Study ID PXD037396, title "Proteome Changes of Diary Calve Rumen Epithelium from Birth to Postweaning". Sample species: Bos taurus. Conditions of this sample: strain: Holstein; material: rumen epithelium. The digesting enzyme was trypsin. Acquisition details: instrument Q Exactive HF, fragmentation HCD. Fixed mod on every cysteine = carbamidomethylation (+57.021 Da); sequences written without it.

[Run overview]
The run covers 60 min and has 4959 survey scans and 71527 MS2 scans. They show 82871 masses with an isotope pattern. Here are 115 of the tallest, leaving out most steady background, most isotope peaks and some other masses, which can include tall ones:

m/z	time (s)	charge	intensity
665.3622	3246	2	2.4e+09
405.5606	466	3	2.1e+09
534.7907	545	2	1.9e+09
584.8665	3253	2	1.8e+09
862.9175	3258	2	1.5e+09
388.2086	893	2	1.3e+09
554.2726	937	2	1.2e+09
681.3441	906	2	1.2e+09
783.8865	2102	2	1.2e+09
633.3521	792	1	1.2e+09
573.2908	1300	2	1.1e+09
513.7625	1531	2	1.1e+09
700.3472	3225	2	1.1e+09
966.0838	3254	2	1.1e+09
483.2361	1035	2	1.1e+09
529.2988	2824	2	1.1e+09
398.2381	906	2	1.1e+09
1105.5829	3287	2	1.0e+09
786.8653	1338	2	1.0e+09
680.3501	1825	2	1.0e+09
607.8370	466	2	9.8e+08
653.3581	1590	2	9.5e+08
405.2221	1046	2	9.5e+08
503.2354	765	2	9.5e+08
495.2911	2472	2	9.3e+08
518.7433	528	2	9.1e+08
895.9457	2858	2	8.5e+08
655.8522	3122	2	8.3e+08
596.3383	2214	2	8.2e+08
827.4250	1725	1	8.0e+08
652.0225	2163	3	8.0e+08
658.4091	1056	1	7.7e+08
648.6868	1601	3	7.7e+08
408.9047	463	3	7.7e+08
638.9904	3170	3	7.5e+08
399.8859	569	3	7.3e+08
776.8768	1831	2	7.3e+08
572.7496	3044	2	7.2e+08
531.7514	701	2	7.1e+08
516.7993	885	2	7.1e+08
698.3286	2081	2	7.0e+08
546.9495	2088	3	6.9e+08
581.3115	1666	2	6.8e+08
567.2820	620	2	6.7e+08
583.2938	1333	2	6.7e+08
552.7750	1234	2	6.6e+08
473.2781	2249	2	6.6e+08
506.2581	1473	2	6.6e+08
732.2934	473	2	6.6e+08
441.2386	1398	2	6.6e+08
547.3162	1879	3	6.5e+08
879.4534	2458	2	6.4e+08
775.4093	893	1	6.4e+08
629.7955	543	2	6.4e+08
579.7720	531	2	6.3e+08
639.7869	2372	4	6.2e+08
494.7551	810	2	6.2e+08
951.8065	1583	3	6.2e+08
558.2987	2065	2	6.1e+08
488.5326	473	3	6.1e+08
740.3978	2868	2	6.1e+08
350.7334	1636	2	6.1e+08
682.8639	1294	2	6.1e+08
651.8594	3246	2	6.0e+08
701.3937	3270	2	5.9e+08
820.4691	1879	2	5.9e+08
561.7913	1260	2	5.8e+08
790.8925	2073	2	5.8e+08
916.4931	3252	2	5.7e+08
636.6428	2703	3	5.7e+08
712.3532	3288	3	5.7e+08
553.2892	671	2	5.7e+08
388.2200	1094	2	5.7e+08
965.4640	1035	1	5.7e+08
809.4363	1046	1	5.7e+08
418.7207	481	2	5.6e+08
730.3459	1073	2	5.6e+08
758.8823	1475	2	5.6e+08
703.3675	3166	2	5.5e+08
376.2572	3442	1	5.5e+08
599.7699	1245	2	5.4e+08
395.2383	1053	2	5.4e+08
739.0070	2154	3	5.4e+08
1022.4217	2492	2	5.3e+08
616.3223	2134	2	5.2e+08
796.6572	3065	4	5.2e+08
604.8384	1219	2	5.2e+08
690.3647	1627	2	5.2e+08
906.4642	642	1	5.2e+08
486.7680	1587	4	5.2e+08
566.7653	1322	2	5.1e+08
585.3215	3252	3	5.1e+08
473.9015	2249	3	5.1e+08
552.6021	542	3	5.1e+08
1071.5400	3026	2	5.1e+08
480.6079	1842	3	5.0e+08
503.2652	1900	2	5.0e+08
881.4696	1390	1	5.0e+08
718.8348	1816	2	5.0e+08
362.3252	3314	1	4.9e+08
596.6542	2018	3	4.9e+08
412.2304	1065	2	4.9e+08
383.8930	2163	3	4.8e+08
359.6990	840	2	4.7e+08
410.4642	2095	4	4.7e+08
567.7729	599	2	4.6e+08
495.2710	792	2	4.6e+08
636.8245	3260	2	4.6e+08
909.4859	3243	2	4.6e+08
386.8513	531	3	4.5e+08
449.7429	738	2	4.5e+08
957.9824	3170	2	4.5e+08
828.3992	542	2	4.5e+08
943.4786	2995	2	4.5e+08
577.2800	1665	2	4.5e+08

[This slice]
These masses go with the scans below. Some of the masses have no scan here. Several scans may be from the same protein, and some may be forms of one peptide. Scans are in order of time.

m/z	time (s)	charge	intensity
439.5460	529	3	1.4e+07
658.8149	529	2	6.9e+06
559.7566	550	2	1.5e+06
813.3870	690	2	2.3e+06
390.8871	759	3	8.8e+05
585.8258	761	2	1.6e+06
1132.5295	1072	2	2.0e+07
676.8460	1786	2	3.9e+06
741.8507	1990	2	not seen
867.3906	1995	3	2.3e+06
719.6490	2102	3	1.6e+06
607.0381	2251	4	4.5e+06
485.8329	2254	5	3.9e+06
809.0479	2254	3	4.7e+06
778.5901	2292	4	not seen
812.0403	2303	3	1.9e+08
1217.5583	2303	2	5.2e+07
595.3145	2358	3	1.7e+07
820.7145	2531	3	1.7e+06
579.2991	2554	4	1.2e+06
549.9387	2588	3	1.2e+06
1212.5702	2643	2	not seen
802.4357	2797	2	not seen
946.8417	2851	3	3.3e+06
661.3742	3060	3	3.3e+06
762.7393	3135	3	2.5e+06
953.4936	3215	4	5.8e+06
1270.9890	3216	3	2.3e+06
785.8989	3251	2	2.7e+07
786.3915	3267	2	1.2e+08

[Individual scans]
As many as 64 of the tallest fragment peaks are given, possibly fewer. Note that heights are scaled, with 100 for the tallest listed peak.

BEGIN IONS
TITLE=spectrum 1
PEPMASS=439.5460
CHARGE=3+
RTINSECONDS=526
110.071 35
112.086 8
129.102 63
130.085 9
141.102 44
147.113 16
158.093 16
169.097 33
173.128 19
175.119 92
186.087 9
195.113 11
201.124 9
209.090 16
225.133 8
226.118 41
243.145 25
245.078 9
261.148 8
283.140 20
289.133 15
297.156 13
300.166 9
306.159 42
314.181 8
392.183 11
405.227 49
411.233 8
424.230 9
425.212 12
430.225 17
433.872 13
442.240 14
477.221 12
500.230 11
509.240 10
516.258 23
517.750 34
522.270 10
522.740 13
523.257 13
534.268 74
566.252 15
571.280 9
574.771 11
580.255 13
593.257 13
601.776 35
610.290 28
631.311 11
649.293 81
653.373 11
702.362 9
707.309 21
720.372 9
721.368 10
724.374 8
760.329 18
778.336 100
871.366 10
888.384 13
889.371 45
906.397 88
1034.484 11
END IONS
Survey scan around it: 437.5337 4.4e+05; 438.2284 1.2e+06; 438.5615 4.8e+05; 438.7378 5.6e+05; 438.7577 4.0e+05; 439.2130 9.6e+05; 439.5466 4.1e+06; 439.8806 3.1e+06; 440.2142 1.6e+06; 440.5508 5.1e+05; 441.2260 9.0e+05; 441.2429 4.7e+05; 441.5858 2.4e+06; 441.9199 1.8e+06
Peak identities: y1 +R (175.119), y2 +M (306.159), y3 +V (405.227), y4 +E (534.268), y5 +D (649.293), y6 +E (778.336), y7 +Q (906.397), y8 +K (1034.484), y8^2 (517.750), y9^2 +N (574.771), y10^2 +A (610.290), b2 +PA (169.097), b3 +N (283.140), b4 +K (411.233), b7^2 +QED (392.183), y1-NH3 (158.093), y2-NH3 (289.133), y4-H2O (516.258), y6-H2O (760.329), y7-H2O (888.384), y7-NH3 (889.371), y8-NH3^2 (509.240), y9-NH3^2 (566.252), y10-NH3^2 (601.776), b5-NH3 (522.270), a2 (141.102), precursor-NH3^3 (433.872), AN internal (186.087), NK internal (243.145), ED internal (245.078), ANK internal (314.181), ANKQ internal (442.240), Imm-R-NH3 (112.086)
Match: PANKQEDEVMR
Posterior probability: 99%
Runners-up: none in contention

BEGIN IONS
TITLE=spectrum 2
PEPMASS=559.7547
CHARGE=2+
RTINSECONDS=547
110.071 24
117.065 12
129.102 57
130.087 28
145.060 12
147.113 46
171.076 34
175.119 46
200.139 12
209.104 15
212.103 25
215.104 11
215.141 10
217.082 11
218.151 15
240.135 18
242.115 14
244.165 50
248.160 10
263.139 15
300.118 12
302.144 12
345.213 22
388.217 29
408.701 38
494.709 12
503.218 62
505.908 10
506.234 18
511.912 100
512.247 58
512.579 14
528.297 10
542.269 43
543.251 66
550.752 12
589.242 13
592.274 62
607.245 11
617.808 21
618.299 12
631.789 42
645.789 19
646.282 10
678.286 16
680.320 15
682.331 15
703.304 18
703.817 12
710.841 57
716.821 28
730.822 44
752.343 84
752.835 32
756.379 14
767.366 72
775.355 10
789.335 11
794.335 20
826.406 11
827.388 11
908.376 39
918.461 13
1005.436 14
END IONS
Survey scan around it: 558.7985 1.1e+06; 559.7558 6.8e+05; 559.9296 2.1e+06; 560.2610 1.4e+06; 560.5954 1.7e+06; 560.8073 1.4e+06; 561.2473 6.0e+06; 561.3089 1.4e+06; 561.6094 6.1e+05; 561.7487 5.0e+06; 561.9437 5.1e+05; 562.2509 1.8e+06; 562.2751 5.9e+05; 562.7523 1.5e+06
Peak identities: y1 +K (147.113), y2 +T (248.160), y5 +PCS (592.274), y7 +SD (794.335), y8 +N (908.376), y9 +P (1005.436), y9^2 (503.218), y1-H2O (129.102), y1-NH3 (130.087), y9-NH3^2 (494.709), precursor-H2O^2 (550.752)
Match: IPNSDPCSTK
Posterior probability: 90%
Runners-up: none in contention

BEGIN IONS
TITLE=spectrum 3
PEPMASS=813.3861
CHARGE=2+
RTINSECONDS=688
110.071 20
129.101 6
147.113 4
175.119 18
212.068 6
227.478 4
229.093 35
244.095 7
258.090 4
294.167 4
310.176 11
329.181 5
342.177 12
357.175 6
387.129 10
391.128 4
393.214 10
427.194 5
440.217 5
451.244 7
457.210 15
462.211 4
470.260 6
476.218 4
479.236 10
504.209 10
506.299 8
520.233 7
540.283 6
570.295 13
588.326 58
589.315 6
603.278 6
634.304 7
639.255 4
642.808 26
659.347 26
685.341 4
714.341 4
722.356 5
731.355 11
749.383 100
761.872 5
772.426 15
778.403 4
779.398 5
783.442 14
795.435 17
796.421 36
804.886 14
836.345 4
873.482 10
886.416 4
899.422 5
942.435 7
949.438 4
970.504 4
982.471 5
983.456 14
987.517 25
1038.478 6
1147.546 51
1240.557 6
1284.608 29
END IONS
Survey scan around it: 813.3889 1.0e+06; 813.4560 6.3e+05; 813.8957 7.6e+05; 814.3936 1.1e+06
Peak identities: y1 +R (175.119), y7 (659.347), y8 +I (772.426), y9 +T (873.482), y10 +N (987.517), y11 +C (1147.546), y12 +H (1284.608), y12^2 (642.808), b2 +NN (229.093), b3 +I (342.177), b4 +H (479.236), b9 (1038.478), y6-H2O (570.295), y10-NH3 (970.504), y12-NH3^2 (634.304), b2-NH3 (212.068), b4-NH3 (462.211), b7-H2O (836.345), b8-H2O (949.438), precursor-NH3^2 (804.886), NTI internal (329.181), Imm-H (110.071)
Match: NNIHCNTIAPTAGSR
Posterior probability: 90%
Runners-up: none in contention

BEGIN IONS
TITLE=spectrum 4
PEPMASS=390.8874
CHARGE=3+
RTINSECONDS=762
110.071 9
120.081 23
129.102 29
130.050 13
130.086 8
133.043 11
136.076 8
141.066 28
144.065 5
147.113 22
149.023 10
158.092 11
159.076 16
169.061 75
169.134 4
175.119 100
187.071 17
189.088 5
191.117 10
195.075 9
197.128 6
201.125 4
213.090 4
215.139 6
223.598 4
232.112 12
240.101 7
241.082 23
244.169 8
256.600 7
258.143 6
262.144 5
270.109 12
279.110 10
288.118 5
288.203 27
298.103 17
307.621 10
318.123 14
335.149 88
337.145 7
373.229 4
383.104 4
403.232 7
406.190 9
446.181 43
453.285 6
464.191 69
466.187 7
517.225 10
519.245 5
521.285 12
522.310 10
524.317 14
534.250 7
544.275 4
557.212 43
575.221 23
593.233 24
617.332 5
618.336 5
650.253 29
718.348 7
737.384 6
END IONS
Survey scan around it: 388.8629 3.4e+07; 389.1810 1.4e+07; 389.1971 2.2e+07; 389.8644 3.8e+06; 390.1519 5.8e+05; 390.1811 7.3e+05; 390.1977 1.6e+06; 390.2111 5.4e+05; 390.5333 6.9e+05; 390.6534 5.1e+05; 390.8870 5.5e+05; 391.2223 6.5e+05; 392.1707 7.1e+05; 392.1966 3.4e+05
Peak identities: y1 +K (147.113), y2 +D (262.144), y4 +SG (406.190), y5 +Q (534.250), b5 (453.285), b6 +A (524.317), y1-H2O (129.102), y1-NH3 (130.086), y5-NH3 (517.225)
Match: KGPGLAIQSGDK
Posterior probability: 90%
Runners-up: none in contention

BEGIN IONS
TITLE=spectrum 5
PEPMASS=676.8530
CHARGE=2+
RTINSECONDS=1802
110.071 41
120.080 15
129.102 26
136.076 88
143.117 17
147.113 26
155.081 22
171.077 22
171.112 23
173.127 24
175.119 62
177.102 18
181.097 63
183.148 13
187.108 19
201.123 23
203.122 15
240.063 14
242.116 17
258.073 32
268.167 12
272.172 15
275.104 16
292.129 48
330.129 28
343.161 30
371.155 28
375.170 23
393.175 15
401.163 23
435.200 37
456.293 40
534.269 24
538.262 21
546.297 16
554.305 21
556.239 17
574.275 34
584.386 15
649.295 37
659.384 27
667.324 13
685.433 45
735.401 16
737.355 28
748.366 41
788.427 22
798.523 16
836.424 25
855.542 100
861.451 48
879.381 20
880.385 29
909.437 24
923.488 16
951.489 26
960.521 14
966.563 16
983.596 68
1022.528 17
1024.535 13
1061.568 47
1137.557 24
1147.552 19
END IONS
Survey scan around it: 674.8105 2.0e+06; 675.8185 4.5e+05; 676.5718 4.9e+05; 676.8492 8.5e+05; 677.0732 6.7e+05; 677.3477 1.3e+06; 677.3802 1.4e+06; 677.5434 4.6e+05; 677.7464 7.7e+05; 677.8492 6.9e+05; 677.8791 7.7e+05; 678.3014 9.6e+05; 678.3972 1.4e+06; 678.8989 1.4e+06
Peak identities: y1 +K (147.113), y3 +CQ (435.200), y4 +V (534.269), y5 +D (649.295), y6 +V (748.366), y7 +I (861.451), y8 +V (960.521), y9 +T (1061.568), b2 +YQ (292.129), b3 +T (393.175), y1-H2O (129.102), b2-NH3 (275.104), b3-H2O (375.170), Imm-Y (136.076)
Match: YQTVIVDVCQK
Posterior probability: 90%
Runners-up: none in contention

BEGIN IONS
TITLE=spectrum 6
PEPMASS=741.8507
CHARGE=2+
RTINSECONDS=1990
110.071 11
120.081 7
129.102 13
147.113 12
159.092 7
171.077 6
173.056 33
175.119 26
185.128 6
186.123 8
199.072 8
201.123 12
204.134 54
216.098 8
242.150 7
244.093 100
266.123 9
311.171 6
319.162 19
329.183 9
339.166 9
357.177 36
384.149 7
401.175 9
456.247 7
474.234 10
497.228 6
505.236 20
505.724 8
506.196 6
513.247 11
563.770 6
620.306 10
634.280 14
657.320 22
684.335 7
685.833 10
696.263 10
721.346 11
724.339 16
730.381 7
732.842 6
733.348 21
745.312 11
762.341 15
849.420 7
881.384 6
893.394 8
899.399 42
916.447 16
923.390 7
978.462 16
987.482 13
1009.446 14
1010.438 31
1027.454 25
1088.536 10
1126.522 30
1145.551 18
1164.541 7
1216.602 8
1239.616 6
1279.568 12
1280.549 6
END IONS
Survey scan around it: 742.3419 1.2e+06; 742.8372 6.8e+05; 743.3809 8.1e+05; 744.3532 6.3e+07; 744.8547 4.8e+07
Peak identities: y1 +K (147.113), y2 +G (204.134), y3 +D (319.162), y4 +W (505.236), y5 +E (634.280), y6 +Q (762.341), y7 +H (899.399), y8 +Q (1027.454), y9 +V (1126.522), y9^2 (563.770), y10 +L (1239.616), y10^2 (620.306), y12^2 +GA (684.335), b2 +DG (173.056), b3 +A (244.093), b4 +L (357.177), b5 +V (456.247), b8 +QHQ (849.420), b9 +E (978.462), b10 +W (1164.541), b11 +D (1279.568), y1-H2O (129.102), y2-H2O (186.123), y6-NH3 (745.312), y7-H2O (881.384), y8-H2O (1009.446), y8-NH3 (1010.438), y8-NH3^2 (505.724), b4-H2O (339.166), a3 (216.098), a4 (329.183), precursor-H2O^2 (732.842), precursor-NH3^2 (733.348), AL internal (185.128), GAL internal (242.150), QH internal (266.123), Imm-H (110.071), Imm-W (159.092)
Match: DGALVQHQEWDGK
Posterior probability: 99%
Runners-up: none in contention

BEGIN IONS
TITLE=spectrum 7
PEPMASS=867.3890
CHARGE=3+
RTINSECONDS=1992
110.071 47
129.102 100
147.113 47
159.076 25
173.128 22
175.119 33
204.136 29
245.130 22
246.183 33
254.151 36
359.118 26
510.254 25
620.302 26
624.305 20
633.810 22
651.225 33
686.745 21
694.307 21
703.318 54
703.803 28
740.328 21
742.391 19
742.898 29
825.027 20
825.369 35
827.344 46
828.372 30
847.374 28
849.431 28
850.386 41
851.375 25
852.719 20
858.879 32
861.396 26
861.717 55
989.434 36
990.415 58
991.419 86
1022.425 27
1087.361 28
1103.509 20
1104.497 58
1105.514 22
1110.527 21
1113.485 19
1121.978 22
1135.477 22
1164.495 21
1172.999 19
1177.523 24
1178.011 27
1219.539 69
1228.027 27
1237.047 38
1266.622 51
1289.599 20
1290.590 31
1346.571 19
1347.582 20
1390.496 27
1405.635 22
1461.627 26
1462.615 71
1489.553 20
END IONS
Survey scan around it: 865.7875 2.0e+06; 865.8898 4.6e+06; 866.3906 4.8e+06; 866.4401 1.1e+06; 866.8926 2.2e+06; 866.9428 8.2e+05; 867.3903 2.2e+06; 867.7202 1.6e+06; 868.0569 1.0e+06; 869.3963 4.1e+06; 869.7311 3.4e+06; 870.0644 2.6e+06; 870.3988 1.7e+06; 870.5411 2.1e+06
Peak identities: y1 +K (147.113), y2 +G (204.136), y9 (1164.495), y12 +GAL (1405.635), y12^2 (703.318), y19^2 (1121.978), y1-H2O (129.102), y12-H2O^2 (694.307), y19-NH3^2 (1113.485), y21-NH3^2 (1228.027), b10-H2O (1177.523), precursor-H2O^3 (861.396), precursor-NH3^3 (861.717), Imm-H (110.071)
Match: KTQTVCNFTDGALVQHQEWDGK with a calcium ion in place of two protons (+37.947 Da) (unlocalised)
Posterior probability: 35%
Runners-up: none in contention

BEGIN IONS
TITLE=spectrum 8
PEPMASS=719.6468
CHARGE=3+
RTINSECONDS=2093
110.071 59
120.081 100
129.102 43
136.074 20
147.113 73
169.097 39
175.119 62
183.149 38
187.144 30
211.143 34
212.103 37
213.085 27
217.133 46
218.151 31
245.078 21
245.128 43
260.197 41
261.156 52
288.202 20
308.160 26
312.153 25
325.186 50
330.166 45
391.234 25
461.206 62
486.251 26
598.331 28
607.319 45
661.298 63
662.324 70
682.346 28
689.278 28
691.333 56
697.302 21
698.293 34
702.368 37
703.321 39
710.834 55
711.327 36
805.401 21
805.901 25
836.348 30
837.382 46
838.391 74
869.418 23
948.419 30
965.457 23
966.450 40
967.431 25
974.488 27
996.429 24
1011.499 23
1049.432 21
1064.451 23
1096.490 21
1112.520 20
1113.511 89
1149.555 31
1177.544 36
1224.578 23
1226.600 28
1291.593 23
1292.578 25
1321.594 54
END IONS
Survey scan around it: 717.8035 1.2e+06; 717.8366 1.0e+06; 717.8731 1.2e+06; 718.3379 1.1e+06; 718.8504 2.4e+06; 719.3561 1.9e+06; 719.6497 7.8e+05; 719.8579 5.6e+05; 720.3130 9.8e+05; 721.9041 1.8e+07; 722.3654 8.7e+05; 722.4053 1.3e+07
Peak identities: y1 +K (147.113), y2 +A (218.151), y4 +HM (486.251), y9 (996.429), y12 +PDL (1321.594), y12^2 (661.298), b2 +FP (245.128), b6 (689.278), b7 +F (836.348), y1-H2O (129.102), y6-NH3 (698.293), a2 (217.133), Imm-H (110.071), Imm-F (120.081)
Match: FPAEDEFPDLSGHNN[Deamidated]HMAK
Posterior probability: 55%
Runners-up: FPAEDEFPDLSGHN[Deamidated]NHMAK, probability 35%
Same sequence; the site is what is uncertain.

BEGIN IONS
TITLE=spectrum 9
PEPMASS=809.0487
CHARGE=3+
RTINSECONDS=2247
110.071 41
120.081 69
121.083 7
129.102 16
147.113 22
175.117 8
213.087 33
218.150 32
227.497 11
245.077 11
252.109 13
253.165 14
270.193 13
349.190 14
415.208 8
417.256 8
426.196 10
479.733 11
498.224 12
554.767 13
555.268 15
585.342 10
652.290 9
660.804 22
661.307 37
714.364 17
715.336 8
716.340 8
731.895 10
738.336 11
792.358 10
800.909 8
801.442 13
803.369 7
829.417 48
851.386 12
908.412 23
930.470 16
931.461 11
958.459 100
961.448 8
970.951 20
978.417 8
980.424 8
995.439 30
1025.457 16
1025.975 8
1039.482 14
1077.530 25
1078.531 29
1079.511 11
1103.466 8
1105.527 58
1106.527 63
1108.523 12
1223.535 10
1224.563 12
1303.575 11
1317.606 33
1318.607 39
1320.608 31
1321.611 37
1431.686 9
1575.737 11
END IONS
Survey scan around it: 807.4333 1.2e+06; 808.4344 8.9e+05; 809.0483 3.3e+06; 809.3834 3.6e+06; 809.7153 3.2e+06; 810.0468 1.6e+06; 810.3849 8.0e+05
Peak identities: y1 +K (147.113), y2 +A (218.150), y3 +M (349.190), y7 (851.386), y7^2 (426.196), y8 +G (908.412), y9 +S (995.439), y9^2 (498.224), y10 +L (1108.523), y10^2 (554.767), y11 +D (1223.535), y12 +P (1320.608), y12^2 (660.804), b2 +LR (270.193), b3 +F (417.256), b5 +PA (585.342), b7 +ED (829.417), b7^2 (415.208), b8 +E (958.459), b8^2 (479.733), b9 +F (1105.527), b11 +PD (1317.606), y1-H2O (129.102), y9-NH3 (978.417), y12-NH3 (1303.575), y12-NH3^2 (652.290), b2-NH3 (253.165), b17-H2O^2 (961.448), a8 (930.470), a9 (1077.530), precursor-NH3^3 (803.369), PD internal (213.087), ED internal (245.077), HN internal (252.109), Imm-H (110.071), Imm-F (120.081), Imm-F 13C (121.083), y10^2 13C (555.268), a9 13C (1078.531), b9 13C (1106.527), b11 13C (1318.607), y12 13C (1321.611)
Match: LRFPAEDEFPDLSGHNNHMAK
Posterior probability: 99%
Runners-up: none in contention

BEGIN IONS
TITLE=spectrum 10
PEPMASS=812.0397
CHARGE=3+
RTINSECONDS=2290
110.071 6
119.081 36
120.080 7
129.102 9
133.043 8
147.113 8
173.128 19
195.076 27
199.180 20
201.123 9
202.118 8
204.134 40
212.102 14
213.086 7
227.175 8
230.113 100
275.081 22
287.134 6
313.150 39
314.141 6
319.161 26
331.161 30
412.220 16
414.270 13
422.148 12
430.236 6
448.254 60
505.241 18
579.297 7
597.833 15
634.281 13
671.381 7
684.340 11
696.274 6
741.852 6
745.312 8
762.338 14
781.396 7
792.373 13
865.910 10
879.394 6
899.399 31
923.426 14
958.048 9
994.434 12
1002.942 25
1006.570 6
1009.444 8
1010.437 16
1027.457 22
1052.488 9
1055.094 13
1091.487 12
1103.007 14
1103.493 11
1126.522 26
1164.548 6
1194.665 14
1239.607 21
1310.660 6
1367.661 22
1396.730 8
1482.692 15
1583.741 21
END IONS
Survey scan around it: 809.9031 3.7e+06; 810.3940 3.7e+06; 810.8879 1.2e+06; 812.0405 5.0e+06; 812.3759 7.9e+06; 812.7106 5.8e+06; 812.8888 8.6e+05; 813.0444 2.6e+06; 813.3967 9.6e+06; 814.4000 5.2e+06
Relative to scan 6, this peptide measures about 951.41 Da heavier. Recurring here: scan 6's y4, y5, y6, y7, y8, y9, y10 and y12^2.
Peak identities: y1 +K (147.113), y2 +G (204.134), y3 +D (319.161), y4 +W (505.241), y5 +E (634.281), y6 +Q (762.338), y7 +H (899.399), y8 +Q (1027.457), y9 +V (1126.522), y10 +L (1239.607), y11 +A (1310.660), y12 +G (1367.661), y12^2 (684.340), y13 +D (1482.692), y13^2 (741.852), y14 +T (1583.741), y14^2 (792.373), y15^2 +F (865.910), y17^2 +CN (1002.942), y18^2 +V (1052.488), y19^2 +T (1103.007), b2 +TQ (230.113), b3 +T (331.161), b4 +V (430.236), y1-H2O (129.102), y6-NH3 (745.312), y8-H2O (1009.444), y8-NH3 (1010.437), y17-NH3^2 (994.434), b2-H2O (212.102), b2-NH3 (213.086), b3-H2O (313.150), b4-H2O (412.220), a2 (202.118), TV-CO internal (173.128), TV internal (201.123), CN internal (275.081), CNF internal (422.148), Imm-H (110.071), Imm-F (120.080), Imm-C(cam) (133.043)
Match: TQTVCNFTDGALVQHQEWDGK
Posterior probability: 99%
Runners-up: none in contention

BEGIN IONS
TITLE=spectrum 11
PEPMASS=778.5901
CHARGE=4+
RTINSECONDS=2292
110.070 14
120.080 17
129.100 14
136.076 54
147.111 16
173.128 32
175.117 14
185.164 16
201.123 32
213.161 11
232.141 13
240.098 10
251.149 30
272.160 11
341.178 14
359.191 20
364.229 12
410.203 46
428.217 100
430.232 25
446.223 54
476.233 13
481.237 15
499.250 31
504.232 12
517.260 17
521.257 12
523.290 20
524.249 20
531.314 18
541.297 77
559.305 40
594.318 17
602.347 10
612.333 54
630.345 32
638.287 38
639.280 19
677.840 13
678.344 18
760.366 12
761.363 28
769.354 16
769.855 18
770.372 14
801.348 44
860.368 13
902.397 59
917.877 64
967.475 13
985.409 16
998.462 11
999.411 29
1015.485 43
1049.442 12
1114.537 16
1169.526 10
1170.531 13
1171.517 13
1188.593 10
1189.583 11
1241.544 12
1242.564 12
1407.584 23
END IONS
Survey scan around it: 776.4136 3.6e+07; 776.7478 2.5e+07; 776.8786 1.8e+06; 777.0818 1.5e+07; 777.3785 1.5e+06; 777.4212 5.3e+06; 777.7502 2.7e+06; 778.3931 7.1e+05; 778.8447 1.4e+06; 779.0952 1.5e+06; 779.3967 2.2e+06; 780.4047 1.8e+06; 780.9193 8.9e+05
Peak identities: y1 +R (175.117), y2 +G (232.141), y4 +YE (524.249), y5 +N (638.287), y6 +Y (801.348), y7 +T (902.397), y8 +L (1015.485), y9 +V (1114.537), b2 +LH (251.149), b3 +L (364.229), b11 (1407.584), b14^2 +PSQ (860.368), b15^2 +D (917.877), b16^2 +Y (999.411), y8-NH3 (998.462), y8-H2O^2 (499.250), Imm-H (110.070), Imm-Y (136.076)
Match: LHLCNQDEEHMPSQDYVLTYNYEGR
Posterior probability: 99%
Runners-up: none in contention

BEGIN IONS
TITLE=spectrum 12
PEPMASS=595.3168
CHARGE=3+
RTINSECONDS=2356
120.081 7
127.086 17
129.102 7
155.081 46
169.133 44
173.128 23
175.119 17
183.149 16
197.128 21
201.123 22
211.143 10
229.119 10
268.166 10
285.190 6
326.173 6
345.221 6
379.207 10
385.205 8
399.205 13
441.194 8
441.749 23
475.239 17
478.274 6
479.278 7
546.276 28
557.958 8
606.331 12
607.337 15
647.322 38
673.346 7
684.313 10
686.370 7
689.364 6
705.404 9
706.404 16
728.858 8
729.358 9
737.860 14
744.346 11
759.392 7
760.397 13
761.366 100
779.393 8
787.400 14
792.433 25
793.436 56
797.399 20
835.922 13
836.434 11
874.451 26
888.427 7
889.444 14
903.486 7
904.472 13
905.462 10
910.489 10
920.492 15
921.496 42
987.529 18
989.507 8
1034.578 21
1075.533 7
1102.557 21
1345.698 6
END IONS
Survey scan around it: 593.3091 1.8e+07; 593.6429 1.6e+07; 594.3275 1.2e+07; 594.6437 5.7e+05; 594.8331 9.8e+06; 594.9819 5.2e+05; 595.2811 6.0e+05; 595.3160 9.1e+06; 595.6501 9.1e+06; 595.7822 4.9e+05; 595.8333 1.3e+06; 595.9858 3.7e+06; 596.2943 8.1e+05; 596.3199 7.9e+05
Peak identities: y1 +R (175.119), y3 +NW (475.239), y4 +A (546.276), y5 +T (647.322), y6 +N (761.366), y7 +I (874.451), y8 +L (987.529), y9 +D (1102.557), y11 +DK (1345.698), y11^2 (673.346), y12^2 +E (737.860), y13^2 +V (787.400), y14^2 +P (835.922), b2 +IP (211.143), b7 (797.399), b7^2 (399.205), b8 +L (910.489), y6-NH3 (744.346), y12-H2O^2 (728.858), y12-NH3^2 (729.358), b7-H2O (779.393), a2 (183.149), PV-CO internal (169.133), PV internal (197.128), VE-CO internal (201.123), VE internal (229.119), PVED internal (441.194), PVEDKD internal (684.313)
Match: IPVEDKDLINTANWR
Posterior probability: 99%
Runners-up: none in contention
Looks chimeric with: GPLQSVQVFGR [z=2] - b2 (155.081), b3 (268.166), y3 (379.207), y4 (478.274), y5 (606.331), y6 (705.404), y7 (792.433), y8 (920.492)

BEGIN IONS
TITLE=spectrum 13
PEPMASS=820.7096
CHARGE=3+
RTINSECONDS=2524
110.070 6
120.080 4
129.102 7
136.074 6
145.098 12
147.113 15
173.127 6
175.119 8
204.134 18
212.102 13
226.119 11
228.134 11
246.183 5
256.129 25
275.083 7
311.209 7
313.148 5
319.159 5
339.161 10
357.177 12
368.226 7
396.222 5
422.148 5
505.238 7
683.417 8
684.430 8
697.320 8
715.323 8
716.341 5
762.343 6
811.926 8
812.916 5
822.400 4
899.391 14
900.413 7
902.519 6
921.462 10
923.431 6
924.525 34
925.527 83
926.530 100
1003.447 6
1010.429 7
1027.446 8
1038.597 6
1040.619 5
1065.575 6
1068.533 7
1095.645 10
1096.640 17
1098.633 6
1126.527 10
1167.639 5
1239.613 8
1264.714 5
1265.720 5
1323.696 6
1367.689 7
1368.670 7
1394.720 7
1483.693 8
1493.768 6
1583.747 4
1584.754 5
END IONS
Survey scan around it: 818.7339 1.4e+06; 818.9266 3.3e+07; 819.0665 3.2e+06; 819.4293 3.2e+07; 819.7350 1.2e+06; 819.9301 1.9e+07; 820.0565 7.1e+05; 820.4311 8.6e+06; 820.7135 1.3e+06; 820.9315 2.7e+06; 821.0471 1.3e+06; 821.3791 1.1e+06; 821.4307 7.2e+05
Relative to scan 10, the neutral mass is about 26.01 Da heavier. The peaks in common include that scan's y1, y2, y3, y4, y6, y9, y10 and y14. Shifted by that mass: scan 10's b2 to 256.129, b3 to 357.177.
Peak identities: y1 +K (147.113), y2 +G (204.134), y3 +D (319.159), y4 +W (505.238), y6 +QE (762.343), y9 +VQH (1126.527), y10 +L (1239.613), y14 (1583.747), b2 +[Delta:H(2)C(2)]-TQ (256.129), b3 +T (357.177), y1-H2O (129.102), y8-NH3 (1010.429), a2 (228.134), CNF internal (422.148), Imm-H (110.070), Imm-F (120.080), y14 13C (1584.754)
Match: [Delta:H(2)C(2)]-TQTVCNFTDGALVQHQEWDGK
Posterior probability: 85%
Runners-up: none in contention

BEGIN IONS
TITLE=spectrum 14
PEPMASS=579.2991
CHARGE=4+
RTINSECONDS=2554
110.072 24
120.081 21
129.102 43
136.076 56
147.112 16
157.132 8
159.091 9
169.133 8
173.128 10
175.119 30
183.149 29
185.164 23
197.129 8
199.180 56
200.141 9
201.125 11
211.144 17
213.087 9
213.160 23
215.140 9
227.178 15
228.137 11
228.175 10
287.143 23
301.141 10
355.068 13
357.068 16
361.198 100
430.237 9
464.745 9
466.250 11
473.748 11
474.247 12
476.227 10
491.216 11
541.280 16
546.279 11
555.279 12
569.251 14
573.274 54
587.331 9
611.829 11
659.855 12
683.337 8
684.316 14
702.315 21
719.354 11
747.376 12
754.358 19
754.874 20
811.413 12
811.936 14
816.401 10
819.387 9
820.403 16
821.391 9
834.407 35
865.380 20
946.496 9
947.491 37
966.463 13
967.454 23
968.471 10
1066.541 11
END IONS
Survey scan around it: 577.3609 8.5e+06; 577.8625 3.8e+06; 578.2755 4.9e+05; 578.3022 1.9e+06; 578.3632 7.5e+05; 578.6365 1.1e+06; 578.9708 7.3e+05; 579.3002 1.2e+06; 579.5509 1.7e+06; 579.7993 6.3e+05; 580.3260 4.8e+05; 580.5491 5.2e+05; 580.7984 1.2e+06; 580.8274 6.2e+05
Peak identities: y1 +R (175.119), y2 +W (361.198), y3 +D (476.227), y4 +P (573.274), y4^2 (287.143), y5 +E (702.315), y6 +Y (865.380), b2 +KV (228.175), b10^2 (587.331), y5-H2O (684.316), b2-NH3 (211.144), b11-H2O^2 (659.855), Imm-H (110.072), Imm-F (120.081), Imm-Y (136.076), Imm-W (159.091)
Match: KVPLLHNFHSYLYEPDWR
Posterior probability: 90%
Runners-up: none in contention

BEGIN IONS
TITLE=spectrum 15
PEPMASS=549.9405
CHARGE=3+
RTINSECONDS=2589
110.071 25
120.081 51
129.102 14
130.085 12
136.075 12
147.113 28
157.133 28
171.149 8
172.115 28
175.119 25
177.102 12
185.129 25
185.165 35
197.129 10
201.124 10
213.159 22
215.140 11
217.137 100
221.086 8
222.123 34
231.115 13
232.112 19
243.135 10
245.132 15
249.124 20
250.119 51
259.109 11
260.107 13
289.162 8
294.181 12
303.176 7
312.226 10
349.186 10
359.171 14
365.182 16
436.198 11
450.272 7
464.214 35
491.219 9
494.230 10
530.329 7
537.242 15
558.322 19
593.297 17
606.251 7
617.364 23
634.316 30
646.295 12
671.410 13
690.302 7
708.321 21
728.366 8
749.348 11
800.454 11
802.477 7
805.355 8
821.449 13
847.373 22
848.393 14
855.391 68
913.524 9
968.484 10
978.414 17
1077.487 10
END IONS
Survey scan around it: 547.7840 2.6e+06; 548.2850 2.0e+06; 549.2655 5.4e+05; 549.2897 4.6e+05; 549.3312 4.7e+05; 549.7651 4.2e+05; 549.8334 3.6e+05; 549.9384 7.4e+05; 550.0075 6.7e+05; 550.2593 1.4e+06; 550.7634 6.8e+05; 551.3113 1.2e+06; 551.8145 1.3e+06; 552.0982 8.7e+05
Peak identities: y1 +R (175.119), y3 +CT (436.198), y4 +T (537.242), y7 +N[Ammonia-loss]NV (847.373), y8 +M (978.414), y9 +V (1077.487), b2 +LV (213.159), b3 +V (312.226), a2 (185.165)
Match: LVVVCVMN[Ammonia-loss]NVTCTR
Posterior probability: 20%
Runners-up: LVVVCVMNN[Ammonia-loss]VTCTR, probability 20%
Same sequence; the site is what is uncertain.

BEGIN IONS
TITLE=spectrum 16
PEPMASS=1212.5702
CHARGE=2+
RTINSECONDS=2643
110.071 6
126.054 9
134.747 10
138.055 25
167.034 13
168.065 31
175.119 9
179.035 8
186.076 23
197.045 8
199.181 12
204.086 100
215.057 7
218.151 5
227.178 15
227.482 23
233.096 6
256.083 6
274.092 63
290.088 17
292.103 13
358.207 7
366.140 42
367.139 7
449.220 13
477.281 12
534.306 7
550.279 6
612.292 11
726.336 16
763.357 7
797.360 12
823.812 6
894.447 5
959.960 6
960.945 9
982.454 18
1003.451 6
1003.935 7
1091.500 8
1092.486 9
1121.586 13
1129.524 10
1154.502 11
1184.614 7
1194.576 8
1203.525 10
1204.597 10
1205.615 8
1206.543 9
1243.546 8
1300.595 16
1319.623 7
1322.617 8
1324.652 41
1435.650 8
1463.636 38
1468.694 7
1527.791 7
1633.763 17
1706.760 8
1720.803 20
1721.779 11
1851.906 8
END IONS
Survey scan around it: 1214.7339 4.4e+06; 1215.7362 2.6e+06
Peak identities: y2 +AK (218.151), y4 +CA (449.220), y5 +Y (612.292), y6 +N (726.336), y7 +A (797.360), y9 +GQ (982.454), y10 +F (1129.524), y11 +N (1243.546), y12 +G (1300.595), y13 +Y (1463.636), y15 +GI (1633.763), y16 +S (1720.803), b2 +II (227.178), a2 (199.181)
Match: IIMTSSASGIYGNFGQANYCAAK
Posterior probability: 99%
Runners-up: none in contention

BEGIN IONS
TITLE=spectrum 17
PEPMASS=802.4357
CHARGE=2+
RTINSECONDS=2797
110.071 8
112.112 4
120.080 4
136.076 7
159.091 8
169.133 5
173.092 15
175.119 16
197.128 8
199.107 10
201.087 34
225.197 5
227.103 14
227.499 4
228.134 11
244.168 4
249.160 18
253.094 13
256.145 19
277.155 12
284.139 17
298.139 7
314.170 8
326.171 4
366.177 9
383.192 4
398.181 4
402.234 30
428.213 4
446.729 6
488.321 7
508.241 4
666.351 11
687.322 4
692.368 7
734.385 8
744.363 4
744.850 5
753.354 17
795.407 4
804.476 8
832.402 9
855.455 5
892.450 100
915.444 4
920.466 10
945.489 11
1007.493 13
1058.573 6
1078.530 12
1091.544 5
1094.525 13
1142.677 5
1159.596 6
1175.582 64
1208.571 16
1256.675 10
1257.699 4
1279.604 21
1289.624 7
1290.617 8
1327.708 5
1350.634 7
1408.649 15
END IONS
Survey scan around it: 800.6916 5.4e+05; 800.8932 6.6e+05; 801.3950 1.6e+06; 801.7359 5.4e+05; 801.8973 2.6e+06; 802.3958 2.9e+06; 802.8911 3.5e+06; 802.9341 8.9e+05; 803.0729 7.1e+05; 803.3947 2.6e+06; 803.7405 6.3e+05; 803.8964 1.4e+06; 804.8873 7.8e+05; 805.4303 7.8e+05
Peak identities: y4 (402.234), y8 (832.402), y9 +L (945.489), y10 +I (1058.573), y12 +PT (1256.675), y13 +A (1327.708), b2 +YI (277.155), a2 (249.160), Imm-Y (136.076)
Match: YIAPTILTDVDPGTK
Posterior probability: 99%
Runners-up: none in contention
Looks chimeric with: VPEANSSWMDTVIR [z=2] - y1 (175.119), b2 (197.128), b3 (326.171), y4 (488.321), y6 (734.385), y7 (920.466), y8 (1007.493), y9 (1094.525), y10 (1208.571), y11 (1279.604), y12 (1408.649)

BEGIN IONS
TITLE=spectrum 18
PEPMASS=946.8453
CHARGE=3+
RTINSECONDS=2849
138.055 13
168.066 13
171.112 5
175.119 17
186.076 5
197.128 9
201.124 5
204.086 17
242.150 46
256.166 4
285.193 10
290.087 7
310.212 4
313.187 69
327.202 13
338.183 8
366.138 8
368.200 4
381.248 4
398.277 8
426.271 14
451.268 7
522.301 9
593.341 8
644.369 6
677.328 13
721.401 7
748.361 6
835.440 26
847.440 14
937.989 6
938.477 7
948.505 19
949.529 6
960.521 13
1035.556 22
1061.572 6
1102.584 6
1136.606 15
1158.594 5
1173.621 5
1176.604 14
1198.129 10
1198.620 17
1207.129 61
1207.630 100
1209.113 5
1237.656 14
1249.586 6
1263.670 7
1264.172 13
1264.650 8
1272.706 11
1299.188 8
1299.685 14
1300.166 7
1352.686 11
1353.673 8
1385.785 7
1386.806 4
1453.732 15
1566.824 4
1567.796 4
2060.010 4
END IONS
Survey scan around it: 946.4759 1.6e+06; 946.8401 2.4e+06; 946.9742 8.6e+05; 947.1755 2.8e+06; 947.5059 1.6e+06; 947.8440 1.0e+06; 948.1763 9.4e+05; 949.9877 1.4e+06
Peak identities: y1 +R (175.119), y2 +Y (338.183), y3 +L (451.268), y4 +A (522.301), y5 +A (593.341), y6 +Q (721.401), y7 +N (835.440), y9 +SL (1035.556), y10 +T (1136.606), y11 +T (1237.656), y12 +D (1352.686), y13 +T (1453.732), y14 +L (1566.824), y21^2 (1158.594), y22^2 +P (1207.129), y23^2 +I (1263.670), y24^2 +A (1299.188), b3 +AAV (242.150), b4 +A (313.187), b5 +I (426.271), b13 (1272.706), b14 +L (1385.785), y22-H2O^2 (1198.129), y22-NH3^2 (1198.620), a4 (285.193), a5 (398.277), AV internal (171.112), SL internal (201.124), AAL internal (256.166), VAIP internal (381.248), y22^2 13C (1207.630), y23^2 13C (1264.172), y24^2 13C (1299.685)
Match: AAVAIPNRPPDAVLTDTTSLNQAALYR
Posterior probability: 99%
Runners-up: none in contention

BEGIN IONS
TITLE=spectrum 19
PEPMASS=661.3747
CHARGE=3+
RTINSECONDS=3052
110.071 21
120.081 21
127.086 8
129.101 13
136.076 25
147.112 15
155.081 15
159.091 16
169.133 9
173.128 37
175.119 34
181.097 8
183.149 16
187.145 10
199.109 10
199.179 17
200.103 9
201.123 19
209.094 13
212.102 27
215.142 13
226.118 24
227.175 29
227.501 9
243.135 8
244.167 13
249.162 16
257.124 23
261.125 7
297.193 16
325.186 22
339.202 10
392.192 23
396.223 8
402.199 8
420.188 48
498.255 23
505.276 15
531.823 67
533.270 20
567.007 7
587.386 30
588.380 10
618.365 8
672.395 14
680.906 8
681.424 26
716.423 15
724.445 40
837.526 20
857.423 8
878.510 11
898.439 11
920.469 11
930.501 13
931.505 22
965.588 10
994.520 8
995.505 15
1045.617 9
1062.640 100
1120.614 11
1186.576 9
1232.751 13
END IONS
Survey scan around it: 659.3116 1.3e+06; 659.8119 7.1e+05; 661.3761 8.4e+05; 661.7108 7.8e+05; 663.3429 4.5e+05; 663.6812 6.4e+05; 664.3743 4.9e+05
Peak identities: y1 +R (175.119), y5 (587.386), y6 +H (724.445), y7 +L (837.526), y8 +Q (965.588), y9 +P (1062.640), y9^2 (531.823), y11 +GL (1232.751), y12^2 +Q (680.906), y13^2 +A (716.423), y16^3 +PGL (567.007), y17^2 +G (878.510), y18^3 +P (618.365), y9-NH3 (1045.617), y12-NH3^2 (672.395), b2-H2O (209.094), b5-H2O (420.188), b6-H2O (533.270), a2 (199.109), PG-CO internal (127.086), PG internal (155.081), SL-CO internal (173.128), AQ internal (200.103), SL internal (201.123), GPG internal (212.102), PQ internal (226.118), AQG internal (257.124), GPGL internal (325.186), LPQ internal (339.202), QGLP internal (396.223), Imm-H (110.071)
Match: EPGPGLAQGLPQLHSLVLR
Posterior probability: 99%
Runners-up: none in contention

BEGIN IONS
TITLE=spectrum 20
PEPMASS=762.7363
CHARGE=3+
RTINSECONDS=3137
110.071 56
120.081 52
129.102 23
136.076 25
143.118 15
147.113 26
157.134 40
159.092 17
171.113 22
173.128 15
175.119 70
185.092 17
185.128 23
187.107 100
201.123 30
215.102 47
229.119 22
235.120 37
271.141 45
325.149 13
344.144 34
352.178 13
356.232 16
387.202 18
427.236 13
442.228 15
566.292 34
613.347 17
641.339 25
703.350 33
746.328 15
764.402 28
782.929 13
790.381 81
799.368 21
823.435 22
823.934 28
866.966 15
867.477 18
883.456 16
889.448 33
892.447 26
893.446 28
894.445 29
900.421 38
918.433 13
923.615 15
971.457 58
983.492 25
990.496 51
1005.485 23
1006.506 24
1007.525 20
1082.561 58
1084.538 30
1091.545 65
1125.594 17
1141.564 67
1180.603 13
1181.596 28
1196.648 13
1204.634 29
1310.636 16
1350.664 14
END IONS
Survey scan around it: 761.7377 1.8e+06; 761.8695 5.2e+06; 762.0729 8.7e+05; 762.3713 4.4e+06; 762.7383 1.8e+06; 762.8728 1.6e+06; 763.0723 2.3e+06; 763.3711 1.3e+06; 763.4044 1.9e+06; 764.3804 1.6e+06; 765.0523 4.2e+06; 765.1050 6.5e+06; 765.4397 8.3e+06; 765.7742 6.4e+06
Peak identities: y1 +R (175.119), y4 +YLD (566.292), y5 +H (703.350), y5^2 (352.178), y6 +S (790.381), y7 +V (889.448), y8 +T (990.496), y9 +T (1091.545), y10 +I (1204.634), y15^2 (823.435), b2 +GL (171.113), b6 (641.339), b10 (983.492), b11 +V (1082.561), b4-H2O (387.202), a2 (143.118), a6 (613.347), PSTGV internal (442.228), Imm-H (110.071), Imm-F (120.081), Imm-Y (136.076), y15^2 13C (823.934)
Match: GLFSVHPSTGVITTVSHYLDR
Posterior probability: 99%
Runners-up: none in contention

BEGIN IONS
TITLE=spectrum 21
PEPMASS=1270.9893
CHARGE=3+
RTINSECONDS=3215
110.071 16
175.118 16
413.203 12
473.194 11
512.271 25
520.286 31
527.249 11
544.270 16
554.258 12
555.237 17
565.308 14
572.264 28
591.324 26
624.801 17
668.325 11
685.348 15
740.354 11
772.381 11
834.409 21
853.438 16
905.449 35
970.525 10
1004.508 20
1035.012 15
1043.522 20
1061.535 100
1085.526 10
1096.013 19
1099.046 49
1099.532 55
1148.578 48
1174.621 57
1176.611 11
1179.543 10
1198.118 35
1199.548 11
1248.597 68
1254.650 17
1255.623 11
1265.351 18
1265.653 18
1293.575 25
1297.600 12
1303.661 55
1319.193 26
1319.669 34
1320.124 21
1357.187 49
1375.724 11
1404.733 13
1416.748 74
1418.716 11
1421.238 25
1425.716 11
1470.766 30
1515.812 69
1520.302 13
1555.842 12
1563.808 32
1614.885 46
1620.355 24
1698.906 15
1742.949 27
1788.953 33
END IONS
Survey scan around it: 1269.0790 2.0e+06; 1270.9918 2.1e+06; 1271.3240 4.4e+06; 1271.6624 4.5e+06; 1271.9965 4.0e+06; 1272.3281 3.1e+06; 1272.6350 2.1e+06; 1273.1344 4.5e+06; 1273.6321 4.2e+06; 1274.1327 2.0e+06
Peak identities: y1 +R (175.118), y4 +PFT (520.286), y5 +A (591.324), y7 +NE (834.409), y8 +A (905.449), y9 +V (1004.508), y10 +G (1061.535), y11 +I (1174.621), y12 +E (1303.661), y13 +L (1416.748), y14 +V (1515.812), y15 +V (1614.885), y16 +Q (1742.949), y24^2 (1357.187), y25^2 +K (1421.238), y26^2 +V (1470.766), y27^2 +V (1520.302), y28^2 +S (1563.808), y29^2 +L (1620.355), b5 (473.194), b6 +V (572.264), b7 +L (685.348), b8 +S (772.381), b10 +VV (970.525), b19^2 (1035.012), b20^2 +Q (1099.046), b21^2 +V (1148.578), b22^2 +V (1198.118), b23^2 +L (1254.650), b24^2 +E (1319.193), b25^2 +I (1375.724), y10-H2O (1043.522), b6-H2O (554.258), b6-NH3 (555.237), b7-NH3 (668.325), b9-H2O (853.438), a6 (544.270), Imm-H (110.071)
Match: ATNEGVLSVVKPLDYEESHQVVLEIGVANEAPFTR
Posterior probability: 99%
Runners-up: none in contention

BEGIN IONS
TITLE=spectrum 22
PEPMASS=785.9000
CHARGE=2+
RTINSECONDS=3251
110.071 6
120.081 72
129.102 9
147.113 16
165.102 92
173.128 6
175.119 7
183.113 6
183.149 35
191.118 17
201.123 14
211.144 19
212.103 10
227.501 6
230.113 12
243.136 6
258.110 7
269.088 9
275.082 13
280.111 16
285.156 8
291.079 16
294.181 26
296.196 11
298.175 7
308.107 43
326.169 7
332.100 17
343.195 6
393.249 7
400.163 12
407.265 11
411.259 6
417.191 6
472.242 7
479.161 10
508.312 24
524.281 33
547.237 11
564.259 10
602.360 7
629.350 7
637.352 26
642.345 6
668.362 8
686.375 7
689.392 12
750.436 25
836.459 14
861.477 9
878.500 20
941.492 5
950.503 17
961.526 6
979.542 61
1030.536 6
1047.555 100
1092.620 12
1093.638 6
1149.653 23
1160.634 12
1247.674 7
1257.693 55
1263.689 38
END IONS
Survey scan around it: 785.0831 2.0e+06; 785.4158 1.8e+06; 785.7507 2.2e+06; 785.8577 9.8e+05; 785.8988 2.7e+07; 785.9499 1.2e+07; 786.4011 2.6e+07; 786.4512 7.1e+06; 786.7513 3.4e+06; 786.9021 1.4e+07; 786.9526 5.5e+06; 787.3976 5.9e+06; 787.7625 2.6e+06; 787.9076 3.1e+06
Peak identities: y1 +K (147.113), y2 +F (294.181), y3 +L (407.265), y4 +T (508.312), y5 +E (637.352), y6 +I (750.436), y7 +Q (878.500), y8 +T (979.542), y9 +L (1092.620), y10 +G (1149.653), y11 +N (1263.689), b2 +FC (308.107), y1-H2O (129.102), y7-NH3 (861.477), y8-H2O (961.526), a2 (280.111), NGL internal (285.156), CNG internal (332.100), LTQ internal (343.195), TQIE internal (472.242), Imm-F (120.081)
Match: FCNGLTQIETLFK
Posterior probability: 99%
Runners-up: none in contention

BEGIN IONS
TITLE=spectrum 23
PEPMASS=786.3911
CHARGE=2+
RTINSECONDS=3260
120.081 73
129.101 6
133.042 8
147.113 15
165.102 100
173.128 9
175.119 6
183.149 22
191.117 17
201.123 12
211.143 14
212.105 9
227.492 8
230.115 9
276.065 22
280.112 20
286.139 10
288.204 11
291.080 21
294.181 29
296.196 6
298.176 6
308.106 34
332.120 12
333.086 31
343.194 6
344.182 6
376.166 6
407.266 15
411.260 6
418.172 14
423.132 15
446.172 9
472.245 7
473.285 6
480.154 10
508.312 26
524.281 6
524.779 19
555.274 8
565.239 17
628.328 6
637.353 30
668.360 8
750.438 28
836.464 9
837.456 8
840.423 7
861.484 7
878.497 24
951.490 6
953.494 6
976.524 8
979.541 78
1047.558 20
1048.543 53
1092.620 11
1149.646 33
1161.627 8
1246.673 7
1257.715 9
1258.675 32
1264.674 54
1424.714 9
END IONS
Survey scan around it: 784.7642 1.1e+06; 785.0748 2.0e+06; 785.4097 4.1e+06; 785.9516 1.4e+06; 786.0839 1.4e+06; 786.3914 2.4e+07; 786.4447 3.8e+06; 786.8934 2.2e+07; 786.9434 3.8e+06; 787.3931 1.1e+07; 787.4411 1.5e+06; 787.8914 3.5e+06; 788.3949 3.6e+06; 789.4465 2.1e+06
Compared with scan 22, the neutral mass is about 0.98 Da heavier. Recurring here: that scan's y3, y4, y5, y6, y7, y8, y9 and y10. Moved by the same mass: scan 22's y11 to 1264.674.
Peak identities: y1 +K (147.113), y2 +F (294.181), y3 +L (407.266), y4 +T (508.312), y5 +E (637.353), y6 +I (750.438), y7 +Q (878.497), y8 +T (979.541), y9 +L (1092.620), y10 +G (1149.646), y11 +N[Deamidated] (1264.674), y12 +C (1424.714), b2 +FC (308.106), b3 +N[Deamidated] (423.132), b4 +G (480.154), y1-H2O (129.101), y11-H2O (1246.673), a2 (280.112), TQ-H2O internal (212.105), TQ internal (230.115), CN[Deamidated] internal (276.065), N[Deamidated]GL internal (286.139), CN[Deamidated]G internal (333.086), LTQ internal (343.194), IET internal (344.182), CN[Deamidated]GL internal (446.172), Imm-F (120.081), Imm-C(cam) (133.042)
Match: FCN[Deamidated]GLTQIETLFK
Posterior probability: 99%
Runners-up: none in contention

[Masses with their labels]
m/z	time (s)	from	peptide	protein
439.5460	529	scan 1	PANKQEDEVMR	ARPC3
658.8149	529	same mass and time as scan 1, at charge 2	PANKQEDEVMR	ARPC3
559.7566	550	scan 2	IPNSDPCSTK	FDFT1
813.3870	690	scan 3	NNIHCNTIAPTAGSR	HSD17B4
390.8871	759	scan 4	KGPGLAIQSGDK	RBM14
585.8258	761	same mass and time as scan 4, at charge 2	KGPGLAIQSGDK	RBM14
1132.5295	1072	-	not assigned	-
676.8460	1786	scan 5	YQTVIVDVCQK	FDFT1
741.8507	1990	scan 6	DGALVQHQEWDGK	FABP5
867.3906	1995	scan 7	KTQTVCNFTDGALVQHQEWDGK with a calcium ion in place of two protons (+37.947 Da) (unlocalised) (only a guess)	FABP5, if the peptide is right
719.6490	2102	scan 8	FPAEDEFPDLSGHNN[Deamidated]HMAK (site uncertain)	CKB
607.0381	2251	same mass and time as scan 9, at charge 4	LRFPAEDEFPDLSGHNNHMAK	CKB
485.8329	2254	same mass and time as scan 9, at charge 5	LRFPAEDEFPDLSGHNNHMAK	CKB
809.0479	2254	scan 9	LRFPAEDEFPDLSGHNNHMAK	CKB
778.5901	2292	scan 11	LHLCNQDEEHMPSQDYVLTYNYEGR	DSC3
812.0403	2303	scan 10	TQTVCNFTDGALVQHQEWDGK	FABP5
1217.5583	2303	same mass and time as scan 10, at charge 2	TQTVCNFTDGALVQHQEWDGK	FABP5
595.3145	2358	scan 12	IPVEDKDLINTANWR	DSC3
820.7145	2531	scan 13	[Delta:H(2)C(2)]-TQTVCNFTDGALVQHQEWDGK	FABP5
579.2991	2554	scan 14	KVPLLHNFHSYLYEPDWR	FDFT1
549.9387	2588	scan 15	LVVVCVMN[Ammonia-loss]NVTCTR (only a guess)	FABP5, if the peptide is right
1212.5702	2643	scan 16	IIMTSSASGIYGNFGQANYCAAK	HSD17B4
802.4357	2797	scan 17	YIAPTILTDVDPGTK	ALDH3A2
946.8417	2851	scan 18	AAVAIPNRPPDAVLTDTTSLNQAALYR	HSD17B4
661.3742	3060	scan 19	EPGPGLAQGLPQLHSLVLR	LRRC47
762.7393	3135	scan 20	GLFSVHPSTGVITTVSHYLDR	DSC3
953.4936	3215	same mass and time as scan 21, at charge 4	ATNEGVLSVVKPLDYEESHQVVLEIGVANEAPFTR	DSC3
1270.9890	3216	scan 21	ATNEGVLSVVKPLDYEESHQVVLEIGVANEAPFTR	DSC3
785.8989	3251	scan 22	FCNGLTQIETLFK	CKB
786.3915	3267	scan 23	FCN[Deamidated]GLTQIETLFK	CKB

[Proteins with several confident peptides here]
- Scans 2, 5 and 14: 3 peptides of Squalene synthase (FDFT1, Q32KR6). These scans cover residues 93-110, 139-149 and 349-358 of its 417 residues.
- Scans 3, 16 and 18: 3 peptides of Peroxisomal multifunctional enzyme type 2 (HSD17B4, A0AAF6DLX9). These scans cover residues 146-168, 185-199 and 490-516 of its 746 residues.
- Scans 6, 10 and 13: 2 peptides of Fatty acid-binding protein 5 (FABP5, P55052). These scans cover residues 83-103 of its 135 residues. Scans 7 and 15 may belong here too.
- Scans 8, 9, 22 and 23: 3 peptides of Creatine kinase B-type (CKB, Q5EA61). These scans cover residues 12-32 and 253-265 of its 381 residues.
- Scans 11, 12, 20 and 21: 4 peptides of Desmocollin-3 (DSC3, Q28060). These scans cover residues 292-312, 375-389, 410-444 and 833-857 of its 896 residues.